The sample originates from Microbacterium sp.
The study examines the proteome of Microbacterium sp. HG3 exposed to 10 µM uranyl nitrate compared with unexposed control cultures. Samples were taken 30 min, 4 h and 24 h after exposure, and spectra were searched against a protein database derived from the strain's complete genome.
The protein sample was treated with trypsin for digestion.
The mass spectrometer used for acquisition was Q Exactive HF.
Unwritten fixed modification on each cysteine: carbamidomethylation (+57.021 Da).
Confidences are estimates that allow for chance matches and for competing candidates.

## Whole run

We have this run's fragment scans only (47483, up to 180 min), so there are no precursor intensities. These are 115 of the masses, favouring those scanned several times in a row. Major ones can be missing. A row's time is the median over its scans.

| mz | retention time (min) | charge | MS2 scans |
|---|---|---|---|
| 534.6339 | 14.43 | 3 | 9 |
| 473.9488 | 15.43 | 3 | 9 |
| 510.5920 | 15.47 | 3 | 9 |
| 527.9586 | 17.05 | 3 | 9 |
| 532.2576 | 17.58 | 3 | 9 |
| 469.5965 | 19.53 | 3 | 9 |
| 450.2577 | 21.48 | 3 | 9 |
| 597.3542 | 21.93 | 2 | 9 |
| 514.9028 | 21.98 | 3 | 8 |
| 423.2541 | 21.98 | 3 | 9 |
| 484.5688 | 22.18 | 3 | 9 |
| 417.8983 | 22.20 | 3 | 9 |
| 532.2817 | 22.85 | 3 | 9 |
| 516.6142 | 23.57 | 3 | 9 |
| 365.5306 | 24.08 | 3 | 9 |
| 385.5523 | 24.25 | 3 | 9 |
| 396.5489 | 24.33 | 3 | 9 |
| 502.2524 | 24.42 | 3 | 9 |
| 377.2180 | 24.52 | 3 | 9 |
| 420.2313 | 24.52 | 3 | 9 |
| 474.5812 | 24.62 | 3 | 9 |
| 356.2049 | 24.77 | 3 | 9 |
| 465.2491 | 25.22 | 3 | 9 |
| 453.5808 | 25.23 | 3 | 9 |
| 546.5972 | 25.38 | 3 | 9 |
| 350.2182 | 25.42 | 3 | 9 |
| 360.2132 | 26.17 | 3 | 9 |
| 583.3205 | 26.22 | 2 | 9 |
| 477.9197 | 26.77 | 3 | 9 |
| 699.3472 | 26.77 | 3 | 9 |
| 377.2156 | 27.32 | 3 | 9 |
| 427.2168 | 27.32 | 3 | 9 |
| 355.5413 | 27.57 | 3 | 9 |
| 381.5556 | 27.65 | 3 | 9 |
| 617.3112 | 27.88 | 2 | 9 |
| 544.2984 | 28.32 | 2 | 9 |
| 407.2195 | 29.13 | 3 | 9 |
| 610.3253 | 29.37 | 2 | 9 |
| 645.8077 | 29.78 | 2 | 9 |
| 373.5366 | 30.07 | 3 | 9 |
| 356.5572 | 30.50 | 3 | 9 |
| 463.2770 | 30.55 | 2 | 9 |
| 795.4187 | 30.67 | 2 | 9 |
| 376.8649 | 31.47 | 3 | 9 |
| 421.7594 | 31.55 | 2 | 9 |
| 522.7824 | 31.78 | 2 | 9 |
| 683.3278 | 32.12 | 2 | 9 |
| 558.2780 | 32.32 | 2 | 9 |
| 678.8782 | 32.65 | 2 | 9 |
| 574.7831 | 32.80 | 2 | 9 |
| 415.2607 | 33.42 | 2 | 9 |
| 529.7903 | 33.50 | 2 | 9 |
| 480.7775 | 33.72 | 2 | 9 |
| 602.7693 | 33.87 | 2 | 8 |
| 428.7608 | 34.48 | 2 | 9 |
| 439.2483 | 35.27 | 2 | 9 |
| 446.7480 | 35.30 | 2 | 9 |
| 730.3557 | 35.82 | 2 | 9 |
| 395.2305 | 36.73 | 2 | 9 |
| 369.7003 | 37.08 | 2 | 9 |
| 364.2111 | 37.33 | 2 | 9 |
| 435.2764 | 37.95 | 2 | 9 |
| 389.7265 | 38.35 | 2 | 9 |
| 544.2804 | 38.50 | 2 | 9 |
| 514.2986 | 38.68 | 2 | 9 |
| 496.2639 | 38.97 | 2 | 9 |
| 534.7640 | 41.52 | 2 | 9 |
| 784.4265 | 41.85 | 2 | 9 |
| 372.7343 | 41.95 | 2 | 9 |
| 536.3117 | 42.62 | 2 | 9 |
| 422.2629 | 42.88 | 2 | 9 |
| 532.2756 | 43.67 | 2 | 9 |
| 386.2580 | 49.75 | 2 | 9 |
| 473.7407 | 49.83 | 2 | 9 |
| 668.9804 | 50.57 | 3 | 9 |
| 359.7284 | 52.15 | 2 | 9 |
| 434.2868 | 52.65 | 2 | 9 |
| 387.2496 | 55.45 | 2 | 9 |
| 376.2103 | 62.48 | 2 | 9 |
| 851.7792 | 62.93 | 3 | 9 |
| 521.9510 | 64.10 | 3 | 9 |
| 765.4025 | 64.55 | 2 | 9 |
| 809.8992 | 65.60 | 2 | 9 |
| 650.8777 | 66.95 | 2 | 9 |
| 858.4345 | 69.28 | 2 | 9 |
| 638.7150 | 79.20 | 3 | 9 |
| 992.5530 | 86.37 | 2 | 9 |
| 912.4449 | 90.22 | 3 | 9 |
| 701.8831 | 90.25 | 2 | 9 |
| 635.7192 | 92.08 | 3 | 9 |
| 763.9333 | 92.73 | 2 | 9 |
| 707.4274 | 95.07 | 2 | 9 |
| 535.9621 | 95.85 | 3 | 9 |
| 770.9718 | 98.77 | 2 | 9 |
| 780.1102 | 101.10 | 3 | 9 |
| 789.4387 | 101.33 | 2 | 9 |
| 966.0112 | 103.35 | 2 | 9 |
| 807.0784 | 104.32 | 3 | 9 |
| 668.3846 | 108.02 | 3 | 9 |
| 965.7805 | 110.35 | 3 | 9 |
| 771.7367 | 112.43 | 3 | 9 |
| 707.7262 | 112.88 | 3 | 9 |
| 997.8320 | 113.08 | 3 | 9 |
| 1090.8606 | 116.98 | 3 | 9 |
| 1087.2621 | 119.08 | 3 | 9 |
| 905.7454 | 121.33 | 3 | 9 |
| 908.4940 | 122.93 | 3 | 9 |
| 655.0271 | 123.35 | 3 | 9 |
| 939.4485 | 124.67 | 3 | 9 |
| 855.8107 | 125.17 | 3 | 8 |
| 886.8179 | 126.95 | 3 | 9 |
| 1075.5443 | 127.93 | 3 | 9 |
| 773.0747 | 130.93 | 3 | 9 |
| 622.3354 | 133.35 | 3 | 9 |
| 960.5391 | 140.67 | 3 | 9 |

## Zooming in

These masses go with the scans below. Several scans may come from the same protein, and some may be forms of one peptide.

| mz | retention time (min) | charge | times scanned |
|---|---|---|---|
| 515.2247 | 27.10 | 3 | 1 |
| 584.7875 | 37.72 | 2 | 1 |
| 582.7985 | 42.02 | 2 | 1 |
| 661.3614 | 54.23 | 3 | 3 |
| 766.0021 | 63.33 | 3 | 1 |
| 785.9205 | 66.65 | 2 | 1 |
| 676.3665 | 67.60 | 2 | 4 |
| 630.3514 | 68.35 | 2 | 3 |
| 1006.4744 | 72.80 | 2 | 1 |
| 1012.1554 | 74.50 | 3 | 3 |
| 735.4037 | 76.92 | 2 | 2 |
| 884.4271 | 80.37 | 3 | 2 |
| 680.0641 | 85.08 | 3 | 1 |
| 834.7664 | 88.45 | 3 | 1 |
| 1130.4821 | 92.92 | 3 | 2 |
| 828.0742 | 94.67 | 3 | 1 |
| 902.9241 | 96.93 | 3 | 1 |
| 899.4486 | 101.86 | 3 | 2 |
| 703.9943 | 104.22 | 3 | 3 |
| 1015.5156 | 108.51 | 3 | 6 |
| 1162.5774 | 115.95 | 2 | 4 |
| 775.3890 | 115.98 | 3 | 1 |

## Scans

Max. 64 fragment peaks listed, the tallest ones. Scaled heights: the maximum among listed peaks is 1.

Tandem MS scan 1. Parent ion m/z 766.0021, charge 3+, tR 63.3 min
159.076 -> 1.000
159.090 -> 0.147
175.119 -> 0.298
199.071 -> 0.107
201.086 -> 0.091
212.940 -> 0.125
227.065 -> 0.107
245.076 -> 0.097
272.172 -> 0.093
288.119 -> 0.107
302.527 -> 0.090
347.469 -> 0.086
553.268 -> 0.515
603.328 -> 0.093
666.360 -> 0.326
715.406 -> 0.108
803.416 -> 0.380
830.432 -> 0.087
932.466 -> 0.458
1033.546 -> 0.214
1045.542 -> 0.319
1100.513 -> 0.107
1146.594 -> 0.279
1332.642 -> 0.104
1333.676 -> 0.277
Fragment assignments:
175.119,y1 +R
553.268,y5
666.360,y6 +L
803.416,y7 +H
932.466,y8 +E
1045.542,y9 +I
1146.594,y10 +T
159.076,b2 +SA
288.119,b3 +E
201.086,internal-AE
227.065,internal-ED-H2O
245.076,internal-ED
159.090,Imm-W
Potential peptides:
1. SAEDGSECQWTIEHLGAYSR: 0.90
Source protein: Sigma-70 family RNA polymerase sigma factor (F6W70_14525, A0AAD3ZYE7, Microbacterium maritypicum)

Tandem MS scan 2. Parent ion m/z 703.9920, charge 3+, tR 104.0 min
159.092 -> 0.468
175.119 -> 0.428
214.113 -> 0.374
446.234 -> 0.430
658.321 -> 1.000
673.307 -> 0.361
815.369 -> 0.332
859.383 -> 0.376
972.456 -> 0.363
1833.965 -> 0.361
Fragment assignments:
175.119,y1 +R
446.234,y4 +EAA
658.321,y6 +PD
673.307,b6
859.383,b7 +W
972.456,b8 +I
159.092,Imm-W
Potential peptides:
1. THADTFWIFDAFPDEAAR: 0.90
Source protein: Antibiotic biosynthesis monooxygenase (MLI01_32030, A0A4Y4B999, Microbacterium maritypicum)

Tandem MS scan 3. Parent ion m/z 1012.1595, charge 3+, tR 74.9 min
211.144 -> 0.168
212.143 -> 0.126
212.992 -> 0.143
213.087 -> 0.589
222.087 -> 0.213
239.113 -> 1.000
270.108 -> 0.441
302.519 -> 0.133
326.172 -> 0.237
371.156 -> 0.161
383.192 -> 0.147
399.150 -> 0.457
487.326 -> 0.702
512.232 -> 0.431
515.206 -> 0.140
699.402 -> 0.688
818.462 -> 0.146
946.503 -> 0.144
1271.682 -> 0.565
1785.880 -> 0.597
Fragment assignments:
487.326,y4
699.402,y6 +PD
211.144,b2 +LP
326.172,b3 +D
383.192,b4 +G
512.232,b5 +E
818.462,y7-H2O
270.108,internal-PDG
399.150,internal-PDGE
Potential peptides:
1. LPDGEGMTPTSEIVDRWNAEHPDIQVK: 0.60

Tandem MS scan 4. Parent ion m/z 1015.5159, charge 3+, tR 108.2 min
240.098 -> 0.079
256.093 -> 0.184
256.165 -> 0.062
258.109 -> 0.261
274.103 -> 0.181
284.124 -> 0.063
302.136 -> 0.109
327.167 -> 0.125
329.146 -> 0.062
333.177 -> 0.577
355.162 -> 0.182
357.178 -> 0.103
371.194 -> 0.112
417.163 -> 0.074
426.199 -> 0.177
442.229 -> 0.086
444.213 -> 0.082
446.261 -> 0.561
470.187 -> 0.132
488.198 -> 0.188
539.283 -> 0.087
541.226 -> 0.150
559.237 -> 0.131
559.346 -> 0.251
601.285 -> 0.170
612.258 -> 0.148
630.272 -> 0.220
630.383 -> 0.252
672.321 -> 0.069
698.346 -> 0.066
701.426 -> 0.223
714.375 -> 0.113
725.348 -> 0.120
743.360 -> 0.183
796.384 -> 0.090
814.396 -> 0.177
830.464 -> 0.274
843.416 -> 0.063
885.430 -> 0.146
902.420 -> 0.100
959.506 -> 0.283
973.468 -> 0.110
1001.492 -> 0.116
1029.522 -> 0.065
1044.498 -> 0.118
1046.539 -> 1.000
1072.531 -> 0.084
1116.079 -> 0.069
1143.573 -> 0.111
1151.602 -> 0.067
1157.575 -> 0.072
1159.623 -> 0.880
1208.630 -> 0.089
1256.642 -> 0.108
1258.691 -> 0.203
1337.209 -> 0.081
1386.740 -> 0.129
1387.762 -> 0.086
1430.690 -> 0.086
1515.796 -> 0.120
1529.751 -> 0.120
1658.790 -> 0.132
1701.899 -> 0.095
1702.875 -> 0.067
Fragment assignments:
333.177,y3 +GEK
446.261,y4 +I
559.346,y5 +I
630.383,y6 +A
701.426,y7 +A
830.464,y8 +E
959.506,y9 +E
1046.539,y10 +S
1159.623,y11 +I
1258.691,y12 +V
1386.740,y13 +Q
1515.796,y14 +E
1701.899,y16 +SV
1116.079,y22++
1151.602,y23++ +A
274.103,b3 +ADS
488.198,b5 +VD
559.237,b6 +A
630.272,b7 +A
743.360,b8 +L
814.396,b9 +A
885.430,b10 +A
672.321,b15++
1430.690,b16 +S
1529.751,b17 +V
1658.790,b18 +E
1029.522,y10-NH3
256.093,b3-H2O
355.162,b4-H2O
470.187,b5-H2O
541.226,b6-H2O
612.258,b7-H2O
725.348,b8-H2O
796.384,b9-H2O
240.098,internal-EQ-H2O
256.165,internal-AAL
258.109,internal-EQ
284.124,internal-DSV-H2O
302.136,internal-DSV
357.178,internal-VEQ
371.194,internal-DAAL
417.163,internal-DSVD
444.213,internal-SVEQ
Potential peptides:
1. ADSVDAALAASAGDKSVEQVISEEAAIIGEK: 0.99

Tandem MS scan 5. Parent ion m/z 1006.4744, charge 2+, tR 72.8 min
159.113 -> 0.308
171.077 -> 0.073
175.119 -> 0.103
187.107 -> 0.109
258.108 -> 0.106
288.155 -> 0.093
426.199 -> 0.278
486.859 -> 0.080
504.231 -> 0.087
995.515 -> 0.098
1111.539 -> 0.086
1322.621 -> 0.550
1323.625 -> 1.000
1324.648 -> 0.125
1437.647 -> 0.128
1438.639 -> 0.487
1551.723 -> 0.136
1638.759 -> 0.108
Fragment assignments:
175.119,y1 +R
995.515,y8
1322.621,y11 +PDD
1437.647,y12 +D
187.107,b2 +SV
288.155,b3 +T
159.113,a2
Potential peptides:
1. SVTSSIDPDDLVQESYTR: 0.90
Source protein: Sigma-70 family RNA polymerase sigma factor (F6W70_14525, A0AAD3ZYE7, Microbacterium maritypicum)

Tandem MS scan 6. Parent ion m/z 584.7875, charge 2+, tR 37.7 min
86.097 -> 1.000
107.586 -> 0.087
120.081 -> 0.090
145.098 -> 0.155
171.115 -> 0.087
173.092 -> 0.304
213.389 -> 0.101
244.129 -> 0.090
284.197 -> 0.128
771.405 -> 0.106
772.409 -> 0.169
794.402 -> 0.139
Fragment assignments:
794.402,y6
173.092,b2 +TA
244.129,b3 +A
145.098,a2
Potential peptides:
1. TAAMVEVYER: 0.90
Source protein: Glycosyltransferase (NMQ05_16690, A0ACD4B4W7, Microbacterium maritypicum)

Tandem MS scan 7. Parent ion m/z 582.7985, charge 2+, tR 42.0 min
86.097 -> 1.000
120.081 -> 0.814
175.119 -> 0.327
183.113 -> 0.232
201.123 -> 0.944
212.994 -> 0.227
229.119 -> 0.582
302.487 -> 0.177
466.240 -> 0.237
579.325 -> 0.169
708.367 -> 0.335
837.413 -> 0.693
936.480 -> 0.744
Fragment assignments:
175.119,y1 +R
466.240,y3 +YQ
579.325,y4 +L
708.367,y5 +E
837.413,y6 +E
936.480,y7 +V
229.119,b2 +EV
201.123,a2
86.097,Imm-L/I
Potential peptides:
1. EVVEELYQR: 0.99
Source protein: DEAD/DEAH box helicase (NMQ05_09150, A0ACD4BAP0, Microbacterium maritypicum)

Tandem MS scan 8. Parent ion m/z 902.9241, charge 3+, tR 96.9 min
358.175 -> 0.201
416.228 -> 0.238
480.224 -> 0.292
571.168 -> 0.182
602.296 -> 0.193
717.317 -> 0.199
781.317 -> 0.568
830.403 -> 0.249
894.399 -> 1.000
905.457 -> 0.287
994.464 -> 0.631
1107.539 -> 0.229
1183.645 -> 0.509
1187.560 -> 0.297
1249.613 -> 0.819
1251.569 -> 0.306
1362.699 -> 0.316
Fragment assignments: no assignments
Potential peptides: unidentified

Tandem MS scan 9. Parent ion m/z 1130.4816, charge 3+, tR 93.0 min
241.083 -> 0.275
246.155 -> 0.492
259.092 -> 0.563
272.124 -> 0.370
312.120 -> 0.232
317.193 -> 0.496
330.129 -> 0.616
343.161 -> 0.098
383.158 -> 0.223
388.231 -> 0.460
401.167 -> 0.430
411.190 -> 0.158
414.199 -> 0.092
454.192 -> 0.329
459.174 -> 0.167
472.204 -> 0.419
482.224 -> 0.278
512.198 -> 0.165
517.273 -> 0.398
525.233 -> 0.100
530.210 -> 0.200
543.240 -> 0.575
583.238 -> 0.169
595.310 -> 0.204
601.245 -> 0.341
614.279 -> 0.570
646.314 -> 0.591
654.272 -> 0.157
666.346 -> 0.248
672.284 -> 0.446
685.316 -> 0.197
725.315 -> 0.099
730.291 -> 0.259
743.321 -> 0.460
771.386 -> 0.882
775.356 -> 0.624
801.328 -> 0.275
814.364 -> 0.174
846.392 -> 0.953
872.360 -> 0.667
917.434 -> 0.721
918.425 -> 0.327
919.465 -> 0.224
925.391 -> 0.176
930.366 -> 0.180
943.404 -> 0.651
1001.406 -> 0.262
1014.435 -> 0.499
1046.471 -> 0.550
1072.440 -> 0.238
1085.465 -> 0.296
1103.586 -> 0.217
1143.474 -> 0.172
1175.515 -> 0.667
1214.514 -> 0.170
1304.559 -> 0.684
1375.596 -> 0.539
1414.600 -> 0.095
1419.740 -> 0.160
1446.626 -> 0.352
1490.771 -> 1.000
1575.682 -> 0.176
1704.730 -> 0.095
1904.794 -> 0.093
Fragment assignments:
246.155,y2 +AR
317.193,y3 +A
388.231,y4 +A
517.273,y5 +E
646.314,y6 +E
775.356,y7 +E
846.392,y8 +A
917.434,y9 +A
1046.471,y10 +E
1175.515,y11 +E
1304.559,y12 +E
1375.596,y13 +A
1446.626,y14 +A
1575.682,y15 +E
1704.730,y16 +E
1904.794,y18 +AE
272.124,b3 +AAE
401.167,b4 +E
472.204,b5 +A
543.240,b6 +A
614.279,b7 +A
743.321,b8 +E
872.360,b9 +E
943.404,b10 +A
1014.435,b11 +A
1085.465,b12 +A
1214.514,b13 +E
1414.600,b15 +EA
383.158,b4-H2O
454.192,b5-H2O
525.233,b6-H2O
725.315,b8-H2O
925.391,b10-H2O
241.083,internal-EE-H2O
259.092,internal-EE
312.120,internal-AEE-H2O
330.129,internal-AEE
343.161,internal-EAAA
459.174,internal-AEEE
Potential peptides:
1. AAEEAAAEEAAAEEAAAEEEAAEEEAAEEEAAAR: 0.99

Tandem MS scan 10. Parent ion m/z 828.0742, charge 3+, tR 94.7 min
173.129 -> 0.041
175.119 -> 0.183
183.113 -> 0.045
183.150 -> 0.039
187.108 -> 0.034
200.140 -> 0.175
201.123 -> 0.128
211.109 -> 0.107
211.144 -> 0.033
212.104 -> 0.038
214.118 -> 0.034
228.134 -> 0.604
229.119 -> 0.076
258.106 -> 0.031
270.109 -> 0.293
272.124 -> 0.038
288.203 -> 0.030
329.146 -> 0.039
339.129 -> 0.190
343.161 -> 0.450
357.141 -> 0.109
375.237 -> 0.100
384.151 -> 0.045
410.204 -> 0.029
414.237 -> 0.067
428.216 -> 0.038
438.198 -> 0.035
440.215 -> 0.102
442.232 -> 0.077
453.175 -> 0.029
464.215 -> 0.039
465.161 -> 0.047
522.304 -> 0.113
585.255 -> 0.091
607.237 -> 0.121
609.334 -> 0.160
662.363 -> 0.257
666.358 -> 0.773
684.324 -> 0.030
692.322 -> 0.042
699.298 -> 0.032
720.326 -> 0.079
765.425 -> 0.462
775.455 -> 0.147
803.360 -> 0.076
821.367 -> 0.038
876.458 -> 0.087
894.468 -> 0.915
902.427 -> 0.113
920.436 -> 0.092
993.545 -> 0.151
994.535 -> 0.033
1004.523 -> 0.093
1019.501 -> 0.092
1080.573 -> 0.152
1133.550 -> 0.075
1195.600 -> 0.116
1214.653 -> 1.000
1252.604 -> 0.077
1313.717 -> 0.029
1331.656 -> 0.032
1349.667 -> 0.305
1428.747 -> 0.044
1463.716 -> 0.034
Fragment assignments:
175.119,y1 +R
288.203,y2 +L
375.237,y3 +S
522.304,y4 +F
609.334,y5 +S
666.358,y6 +G
765.425,y7 +V
894.468,y8 +E
993.545,y9 +V
1080.573,y10 +S
1195.600,y11 +D
1252.604,y12 +G
1349.667,y13 +P
1463.716,y14 +N
272.124,b3 +AAE
329.146,b4 +G
607.237,b6 +YD
720.326,b7 +I
821.367,b8 +T
920.436,b9 +V
1019.501,b10 +V
1133.550,b11 +N
876.458,y8-H2O
1331.656,y13-H2O
803.360,b8-H2O
902.427,b9-H2O
692.322,a7
173.129,internal-TV-CO
183.113,internal-TV-H2O
187.108,internal-SV
201.123,internal-TV
212.104,internal-NP
214.118,internal-VN
229.119,internal-DI
258.106,internal-AEG
270.109,internal-PGD
357.141,internal-PGDS
384.151,internal-NPGD
414.237,internal-TVVN
465.161,internal-EGYD
585.255,internal-PGDSVE
Potential peptides:
1. AAEGYDITVVNPGDSVEVGSFSLR: 0.99
Probable second peptide in the scan: NLDVPLNDIPAAFTR/2 at m/z 828.44, with b2 228.134, b3 343.161, b4 442.232, y6 662.363, y9 1004.523, y11 1214.653, y12 1313.717, y13 1428.747

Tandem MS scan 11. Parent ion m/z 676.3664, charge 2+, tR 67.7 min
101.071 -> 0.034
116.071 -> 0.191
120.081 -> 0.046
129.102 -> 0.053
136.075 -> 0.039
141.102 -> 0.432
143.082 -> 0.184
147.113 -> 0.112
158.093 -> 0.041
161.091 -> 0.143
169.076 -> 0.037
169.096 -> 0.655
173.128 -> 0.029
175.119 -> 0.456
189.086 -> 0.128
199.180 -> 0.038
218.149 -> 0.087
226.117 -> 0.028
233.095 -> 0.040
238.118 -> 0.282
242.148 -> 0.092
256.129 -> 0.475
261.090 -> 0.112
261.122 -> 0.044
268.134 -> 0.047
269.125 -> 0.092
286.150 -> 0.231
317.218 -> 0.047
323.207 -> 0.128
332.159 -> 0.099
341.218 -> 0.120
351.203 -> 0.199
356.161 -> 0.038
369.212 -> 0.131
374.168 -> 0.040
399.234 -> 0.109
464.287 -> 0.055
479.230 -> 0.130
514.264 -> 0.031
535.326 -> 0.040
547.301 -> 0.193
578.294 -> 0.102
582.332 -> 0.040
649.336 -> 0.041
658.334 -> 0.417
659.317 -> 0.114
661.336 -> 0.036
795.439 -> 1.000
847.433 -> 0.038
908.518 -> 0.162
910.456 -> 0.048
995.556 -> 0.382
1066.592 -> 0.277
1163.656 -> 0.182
Fragment assignments:
147.113,y1 +K
218.149,y2 +A
317.218,y3 +V
464.287,y4 +F
535.326,y5 +A
795.439,y7 +PY
908.518,y8 +L
995.556,y9 +S
1066.592,y10 +A
1163.656,y11 +P
582.332,y11++
189.086,b2 +ST
129.102,y1-H2O
161.091,a2
238.118,internal-PAS-H2O
256.129,internal-PAS
332.159,internal-PYA
369.212,internal-PASL
479.230,internal-PYAF
578.294,internal-PYAFV
649.336,internal-PYAFVA
120.081,Imm-F
136.075,Imm-Y
Potential peptides:
1. STPASLPYAFVAK: 0.99
Source protein: Antibiotic biosynthesis monooxygenase (MLI01_32030, A0A4Y4B999, Microbacterium maritypicum)

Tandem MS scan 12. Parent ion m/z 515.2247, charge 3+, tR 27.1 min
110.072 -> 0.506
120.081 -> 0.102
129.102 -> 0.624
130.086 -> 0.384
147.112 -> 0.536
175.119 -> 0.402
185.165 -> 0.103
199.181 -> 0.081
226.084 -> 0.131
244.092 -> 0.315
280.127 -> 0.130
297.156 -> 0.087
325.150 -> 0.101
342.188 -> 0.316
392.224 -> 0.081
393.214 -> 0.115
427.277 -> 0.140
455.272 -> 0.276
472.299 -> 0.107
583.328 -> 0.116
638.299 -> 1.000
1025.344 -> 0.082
Fragment assignments: no assignments
Potential peptides: no confident match

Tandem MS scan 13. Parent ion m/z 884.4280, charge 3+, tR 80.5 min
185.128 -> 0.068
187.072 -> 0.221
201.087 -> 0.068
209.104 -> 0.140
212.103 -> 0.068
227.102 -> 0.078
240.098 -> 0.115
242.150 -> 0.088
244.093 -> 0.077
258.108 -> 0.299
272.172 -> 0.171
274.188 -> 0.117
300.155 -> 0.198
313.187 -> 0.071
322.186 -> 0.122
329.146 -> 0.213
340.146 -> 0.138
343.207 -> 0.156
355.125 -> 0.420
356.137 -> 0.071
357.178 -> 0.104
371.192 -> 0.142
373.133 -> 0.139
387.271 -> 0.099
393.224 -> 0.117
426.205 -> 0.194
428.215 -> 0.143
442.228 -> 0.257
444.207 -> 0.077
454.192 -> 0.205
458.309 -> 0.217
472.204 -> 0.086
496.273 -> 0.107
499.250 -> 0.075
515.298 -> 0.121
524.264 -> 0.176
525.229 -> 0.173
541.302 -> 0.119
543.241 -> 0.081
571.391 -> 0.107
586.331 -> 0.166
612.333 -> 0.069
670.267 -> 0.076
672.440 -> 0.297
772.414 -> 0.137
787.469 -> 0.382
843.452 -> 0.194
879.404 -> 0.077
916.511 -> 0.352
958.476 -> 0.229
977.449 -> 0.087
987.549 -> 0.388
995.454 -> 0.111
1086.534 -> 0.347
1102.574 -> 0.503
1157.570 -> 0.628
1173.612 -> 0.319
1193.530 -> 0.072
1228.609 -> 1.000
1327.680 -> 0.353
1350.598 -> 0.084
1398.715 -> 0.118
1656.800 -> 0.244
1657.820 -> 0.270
Fragment assignments:
274.188,y2 +VR
387.271,y3 +L
458.309,y4 +A
571.391,y5 +L
672.440,y6 +T
787.469,y7 +D
916.511,y8 +E
987.549,y9 +A
1102.574,y10 +D
1173.612,y11 +A
1656.800,y15
187.072,b2 +EG
258.108,b3 +A
373.133,b4 +D
472.204,b5 +V
543.241,b6 +A
995.454,b10
1350.598,b13 +PEE
240.098,b3-H2O
355.125,b4-H2O
454.192,b5-H2O
525.229,b6-H2O
977.449,b10-H2O
444.207,a5
185.128,internal-AI
201.087,internal-AE
209.104,internal-AH
227.102,internal-PE
244.093,internal-GAD
322.186,internal-IAH
329.146,internal-EQA
340.146,internal-AHM
357.178,internal-ADVA
393.224,internal-AIAH
670.267,internal-PEEQAD
Potential peptides:
1. EGADVAIAHMPEEQADAEDTLALVR: 0.99

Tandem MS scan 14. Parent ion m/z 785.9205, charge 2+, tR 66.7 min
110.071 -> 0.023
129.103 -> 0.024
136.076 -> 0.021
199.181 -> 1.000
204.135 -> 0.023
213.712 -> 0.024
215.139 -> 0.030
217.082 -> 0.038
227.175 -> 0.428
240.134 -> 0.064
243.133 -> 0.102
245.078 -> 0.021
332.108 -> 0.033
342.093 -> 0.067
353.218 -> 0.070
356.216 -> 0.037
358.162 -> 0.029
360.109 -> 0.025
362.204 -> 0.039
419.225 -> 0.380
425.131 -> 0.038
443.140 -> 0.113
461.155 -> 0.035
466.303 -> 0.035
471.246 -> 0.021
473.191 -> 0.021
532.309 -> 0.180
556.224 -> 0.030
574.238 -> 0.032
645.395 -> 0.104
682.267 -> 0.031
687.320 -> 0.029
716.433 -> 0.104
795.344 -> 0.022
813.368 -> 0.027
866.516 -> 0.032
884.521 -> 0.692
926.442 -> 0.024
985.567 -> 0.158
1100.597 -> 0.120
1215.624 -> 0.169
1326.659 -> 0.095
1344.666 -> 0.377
Fragment assignments:
204.135,y2 +GK
362.204,y4 +GT
419.225,y5 +G
532.309,y6 +I
645.395,y7 +L
716.433,y8 +A
884.521,y10 +PA
985.567,y11 +T
1100.597,y12 +D
1215.624,y13 +D
1344.666,y14 +E
227.175,b2 +II
356.216,b3 +E
471.246,b4 +D
687.320,b6 +DT
926.442,b9 +PAA
129.103,y1-H2O
866.516,y10-H2O
1326.659,y14-H2O
199.181,a2
215.139,internal-IE-CO
217.082,internal-DT
240.134,internal-PAA
243.133,internal-IE
245.078,internal-ED
332.108,internal-DDT
353.218,internal-PAAL
358.162,internal-IED
461.155,internal-EDDT
466.303,internal-PAALI
473.191,internal-IEDD
Potential peptides:
1. IIEDDTPAALIGGTGK: 0.99

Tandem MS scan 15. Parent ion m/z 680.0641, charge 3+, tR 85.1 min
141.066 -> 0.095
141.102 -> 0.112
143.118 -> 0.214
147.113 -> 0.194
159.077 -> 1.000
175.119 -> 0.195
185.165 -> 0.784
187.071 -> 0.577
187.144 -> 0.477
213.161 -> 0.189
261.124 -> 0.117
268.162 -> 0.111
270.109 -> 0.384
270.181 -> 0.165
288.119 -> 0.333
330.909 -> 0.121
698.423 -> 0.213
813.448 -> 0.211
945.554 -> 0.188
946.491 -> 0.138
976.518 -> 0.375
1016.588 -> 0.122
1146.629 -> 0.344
Fragment assignments: no assignments
Potential peptides: none found

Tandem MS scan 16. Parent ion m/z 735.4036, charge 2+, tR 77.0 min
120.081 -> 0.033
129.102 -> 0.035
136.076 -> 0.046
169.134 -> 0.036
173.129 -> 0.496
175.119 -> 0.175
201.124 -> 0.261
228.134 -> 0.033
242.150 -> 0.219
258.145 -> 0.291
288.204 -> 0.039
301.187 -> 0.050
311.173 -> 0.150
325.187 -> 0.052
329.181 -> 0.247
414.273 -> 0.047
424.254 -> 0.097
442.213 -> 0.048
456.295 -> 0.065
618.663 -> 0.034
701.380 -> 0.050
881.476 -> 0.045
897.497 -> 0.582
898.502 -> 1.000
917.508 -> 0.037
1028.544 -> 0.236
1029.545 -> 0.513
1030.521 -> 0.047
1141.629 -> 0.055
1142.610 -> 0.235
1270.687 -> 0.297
Fragment assignments:
175.119,y1 +R
456.295,y4 +PLA
701.380,y6 +NM
897.497,y8 +PV
1028.544,y9 +M
1141.629,y10 +I
201.124,b2 +TV
258.145,b3 +G
329.181,b4 +A
311.173,b4-H2O
424.254,b5-H2O
173.129,a2
301.187,a4
228.134,internal-VGA
242.150,internal-GAI
442.213,internal-MPVN
Potential peptides:
1. TVGAIMPVNMPLAR: 0.99

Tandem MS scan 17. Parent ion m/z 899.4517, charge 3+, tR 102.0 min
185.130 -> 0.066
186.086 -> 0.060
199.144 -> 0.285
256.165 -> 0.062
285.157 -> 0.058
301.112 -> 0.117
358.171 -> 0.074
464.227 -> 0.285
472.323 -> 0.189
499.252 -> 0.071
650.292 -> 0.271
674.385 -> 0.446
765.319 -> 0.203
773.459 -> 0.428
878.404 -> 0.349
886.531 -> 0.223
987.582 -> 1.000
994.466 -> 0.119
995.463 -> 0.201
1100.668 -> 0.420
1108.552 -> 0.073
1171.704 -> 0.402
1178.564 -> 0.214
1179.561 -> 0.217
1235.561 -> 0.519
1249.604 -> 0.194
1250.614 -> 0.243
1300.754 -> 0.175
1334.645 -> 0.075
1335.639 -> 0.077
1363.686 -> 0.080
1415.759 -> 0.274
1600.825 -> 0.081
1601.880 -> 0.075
Fragment assignments:
464.227,y4
650.292,y6 +AD
765.319,y7 +D
878.404,y8 +I
1235.561,y12
1334.645,y13 +V
994.466,b11
1178.564,b13 +IA
1249.604,b14 +A
1108.552,b24-NH3++
256.165,internal-IAA
358.171,internal-VGSN
1179.561,b13 iso1
1250.614,b14 iso1
1335.639,y13 iso1
Potential peptides:
1. ADGIAGHSVGEIAALVGSNVIDADTGMR: 0.90

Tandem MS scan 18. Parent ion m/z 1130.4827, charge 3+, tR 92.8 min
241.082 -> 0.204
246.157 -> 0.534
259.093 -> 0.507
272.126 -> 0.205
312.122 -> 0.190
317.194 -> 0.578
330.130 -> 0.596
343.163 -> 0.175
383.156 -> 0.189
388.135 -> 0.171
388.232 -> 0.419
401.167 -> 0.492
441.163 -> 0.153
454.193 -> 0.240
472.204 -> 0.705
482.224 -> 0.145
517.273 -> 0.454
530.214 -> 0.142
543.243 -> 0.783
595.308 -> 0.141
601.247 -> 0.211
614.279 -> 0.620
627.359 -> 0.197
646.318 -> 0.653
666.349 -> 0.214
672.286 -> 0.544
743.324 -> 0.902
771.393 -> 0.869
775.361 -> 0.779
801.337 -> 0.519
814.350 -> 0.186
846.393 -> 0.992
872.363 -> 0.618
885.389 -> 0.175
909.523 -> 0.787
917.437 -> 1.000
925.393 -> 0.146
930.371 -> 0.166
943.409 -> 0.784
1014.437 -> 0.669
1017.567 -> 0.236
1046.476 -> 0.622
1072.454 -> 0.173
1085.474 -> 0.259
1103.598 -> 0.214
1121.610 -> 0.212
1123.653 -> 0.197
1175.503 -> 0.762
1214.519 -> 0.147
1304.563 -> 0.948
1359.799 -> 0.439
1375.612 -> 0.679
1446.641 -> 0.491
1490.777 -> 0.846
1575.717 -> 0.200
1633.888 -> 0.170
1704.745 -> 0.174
Same precursor as scan 9 and at about the same time. The peaks in common include that scan's y8, y9, y10, y11, y12, y13, y14 and y16.
Fragment assignments:
246.157,y2 +AR
317.194,y3 +A
388.232,y4 +A
517.273,y5 +E
646.318,y6 +E
775.361,y7 +E
846.393,y8 +A
917.437,y9 +A
1046.476,y10 +E
1175.503,y11 +E
1304.563,y12 +E
1375.612,y13 +A
1446.641,y14 +A
1704.745,y16 +EE
272.126,b3 +AAE
401.167,b4 +E
472.204,b5 +A
543.243,b6 +A
614.279,b7 +A
743.324,b8 +E
872.363,b9 +E
943.409,b10 +A
1014.437,b11 +A
1085.474,b12 +A
1214.519,b13 +E
383.156,b4-H2O
454.193,b5-H2O
925.393,b10-H2O
241.082,internal-EE-H2O
259.093,internal-EE
312.122,internal-AEE-H2O
330.130,internal-AEE
343.163,internal-EAAA
388.135,internal-EEE
Potential peptides:
1. AAEEAAAEEAAAEEAAAEEEAAEEEAAEEEAAAR: 0.99

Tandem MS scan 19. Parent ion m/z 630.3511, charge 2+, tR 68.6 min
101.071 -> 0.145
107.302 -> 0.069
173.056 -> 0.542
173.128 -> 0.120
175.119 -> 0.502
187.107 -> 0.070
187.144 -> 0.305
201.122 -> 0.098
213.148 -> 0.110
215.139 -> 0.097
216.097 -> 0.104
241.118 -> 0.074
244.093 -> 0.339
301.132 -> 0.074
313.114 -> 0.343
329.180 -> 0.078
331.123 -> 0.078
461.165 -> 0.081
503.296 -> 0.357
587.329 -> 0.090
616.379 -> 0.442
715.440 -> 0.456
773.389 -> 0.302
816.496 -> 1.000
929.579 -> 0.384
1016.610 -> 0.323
Fragment assignments:
175.119,y1 +R
503.296,y4 +SLQ
616.379,y5 +I
715.440,y6 +V
816.496,y7 +T
929.579,y8 +L
1016.610,y9 +S
173.056,b2 +DG
244.093,b3 +A
331.123,b4 +S
313.114,b4-H2O
216.097,a3
173.128,internal-SL-CO
187.144,internal-LT-CO
201.122,internal-SL
215.139,internal-LT
329.180,internal-SLQ
101.071,Imm-Q
Potential peptides:
1. DGASLTVISLQR: 0.99

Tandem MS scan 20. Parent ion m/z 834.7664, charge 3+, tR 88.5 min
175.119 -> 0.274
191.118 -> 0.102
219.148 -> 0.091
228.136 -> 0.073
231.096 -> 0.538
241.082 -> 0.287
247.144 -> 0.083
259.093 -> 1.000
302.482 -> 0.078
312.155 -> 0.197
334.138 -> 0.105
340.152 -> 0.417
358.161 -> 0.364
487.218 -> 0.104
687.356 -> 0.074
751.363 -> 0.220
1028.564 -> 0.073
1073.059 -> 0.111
Fragment assignments:
175.119,y1 +R
1028.564,y10
1073.059,y21++
259.093,b2 +EE
358.161,b3 +V
241.082,b2-H2O
340.152,b3-H2O
487.218,b4-H2O
231.096,a2
219.148,internal-VF-CO
247.144,internal-VF
334.138,internal-FAD
Potential peptides:
1. EEVFADADLLASGRPSSLALVGER: 0.60

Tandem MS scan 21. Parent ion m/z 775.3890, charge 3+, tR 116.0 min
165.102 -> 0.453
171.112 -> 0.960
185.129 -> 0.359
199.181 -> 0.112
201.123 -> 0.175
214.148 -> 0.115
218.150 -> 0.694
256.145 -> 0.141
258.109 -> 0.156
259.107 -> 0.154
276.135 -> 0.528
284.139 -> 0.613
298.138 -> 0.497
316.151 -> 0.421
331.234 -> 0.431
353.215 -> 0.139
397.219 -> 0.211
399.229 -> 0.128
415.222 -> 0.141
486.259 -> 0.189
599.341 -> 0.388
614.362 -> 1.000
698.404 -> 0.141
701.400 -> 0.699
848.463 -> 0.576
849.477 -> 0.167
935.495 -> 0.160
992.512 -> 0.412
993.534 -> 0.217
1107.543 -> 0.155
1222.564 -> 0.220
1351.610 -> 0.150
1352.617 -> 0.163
Fragment assignments:
218.150,y2 +AK
331.234,y3 +L
614.362,y5 +PW
701.400,y6 +S
848.463,y7 +F
935.495,y8 +S
992.512,y9 +G
1107.543,y10 +D
1222.564,y11 +D
1351.610,y12 +E
171.112,b2 +AV
399.229,b4 +LD
486.259,b5 +S
599.341,b6 +L
698.404,b7 +V
201.123,y2-NH3
185.129,internal-LA
256.145,internal-PW-CO
258.109,internal-QE
276.135,internal-FQ
284.139,internal-PW
298.138,internal-LDS-H2O
316.151,internal-LDS
397.219,internal-PWL
1352.617,y12 iso1
Potential peptides:
1. AVLDSLVFQEDDGSFSPWLAK: 0.99

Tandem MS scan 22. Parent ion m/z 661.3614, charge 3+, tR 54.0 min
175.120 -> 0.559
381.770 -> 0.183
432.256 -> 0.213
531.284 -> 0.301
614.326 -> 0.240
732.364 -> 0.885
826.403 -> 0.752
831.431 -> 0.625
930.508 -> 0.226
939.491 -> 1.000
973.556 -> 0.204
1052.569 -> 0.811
Fragment assignments:
175.120,y1 +R
432.256,y4 +GTV
732.364,y8
831.431,y9 +V
930.508,y10 +V
614.326,b6
826.403,b8 +PD
939.491,b9 +L
1052.569,b10 +I
Potential peptides:
1. RAVASEPDLIVVAGGDGTVR: 0.90

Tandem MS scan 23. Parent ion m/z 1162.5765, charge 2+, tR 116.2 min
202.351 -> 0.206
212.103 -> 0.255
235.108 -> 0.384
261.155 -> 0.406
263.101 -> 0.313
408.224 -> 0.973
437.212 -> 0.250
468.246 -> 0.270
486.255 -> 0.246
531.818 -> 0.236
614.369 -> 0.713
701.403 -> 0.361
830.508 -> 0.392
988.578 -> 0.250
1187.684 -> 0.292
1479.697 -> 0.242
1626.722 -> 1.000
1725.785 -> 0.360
The same neutral mass as scan 21, in a different charge state and at about the same time. Shared peaks include that scan's b5, y5 and y6.
Fragment assignments:
614.369,y5
701.403,y6 +S
1479.697,y13
1626.722,y14 +F
1725.785,y15 +V
486.255,b5
468.246,b5-H2O
235.108,internal-SF
Potential peptides:
1. AVLDSLVFQEDDGSFSPWLAK: 0.90

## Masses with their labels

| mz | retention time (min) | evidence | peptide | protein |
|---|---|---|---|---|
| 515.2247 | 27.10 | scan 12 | unassigned | - |
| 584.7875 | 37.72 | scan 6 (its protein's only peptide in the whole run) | TAAMVEVYER | Glycosyltransferase (A0ACD4B4W7) (rests on one peptide) |
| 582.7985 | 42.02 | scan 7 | EVVEELYQR | DEAD/DEAH box helicase (A0ACD4BAP0) |
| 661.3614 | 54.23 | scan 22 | RAVASEPDLIVVAGGDGTVR | - |
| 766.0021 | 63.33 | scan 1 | SAEDGSECQWTIEHLGAYSR | Sigma-70 family RNA polymerase sigma factor (A0AAD3ZYE7) |
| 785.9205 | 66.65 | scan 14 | IIEDDTPAALIGGTGK | - |
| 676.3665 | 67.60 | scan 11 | STPASLPYAFVAK | Antibiotic biosynthesis monooxygenase (A0A4Y4B999) |
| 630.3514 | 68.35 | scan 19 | DGASLTVISLQR | - |
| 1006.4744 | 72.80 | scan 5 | SVTSSIDPDDLVQESYTR | Sigma-70 family RNA polymerase sigma factor (A0AAD3ZYE7) |
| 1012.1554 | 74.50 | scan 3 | LPDGEGMTPTSEIVDRWNAEHPDIQVK (uncertain) | - |
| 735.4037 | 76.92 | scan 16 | TVGAIMPVNMPLAR | - |
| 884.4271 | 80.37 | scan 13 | EGADVAIAHMPEEQADAEDTLALVR | - |
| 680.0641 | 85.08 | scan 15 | unassigned | - |
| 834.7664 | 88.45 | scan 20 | EEVFADADLLASGRPSSLALVGER (uncertain) | - |
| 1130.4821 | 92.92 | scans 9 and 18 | AAEEAAAEEAAAEEAAAEEEAAEEEAAEEEAAAR | - |
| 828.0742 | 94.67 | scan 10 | AAEGYDITVVNPGDSVEVGSFSLR | - |
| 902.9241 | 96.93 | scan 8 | unassigned | - |
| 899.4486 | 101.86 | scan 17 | ADGIAGHSVGEIAALVGSNVIDADTGMR | - |
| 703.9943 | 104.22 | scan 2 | THADTFWIFDAFPDEAAR | Antibiotic biosynthesis monooxygenase (A0A4Y4B999) |
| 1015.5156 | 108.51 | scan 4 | ADSVDAALAASAGDKSVEQVISEEAAIIGEK | - |
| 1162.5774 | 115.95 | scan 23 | AVLDSLVFQEDDGSFSPWLAK | - |
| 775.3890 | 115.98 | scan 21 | AVLDSLVFQEDDGSFSPWLAK | - |

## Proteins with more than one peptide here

- Scans 1 and 5: 2 peptides of Sigma-70 family RNA polymerase sigma factor (F6W70_14525, A0AAD3ZYE7, Microbacterium maritypicum). These scans cover residues 48-65 and 190-209 of its 682 residues.
- Scans 2 and 11: 2 peptides of Antibiotic biosynthesis monooxygenase (MLI01_32030, A0A4Y4B999, Microbacterium maritypicum). These scans cover residues 2-14 and 50-67 of its 103 residues.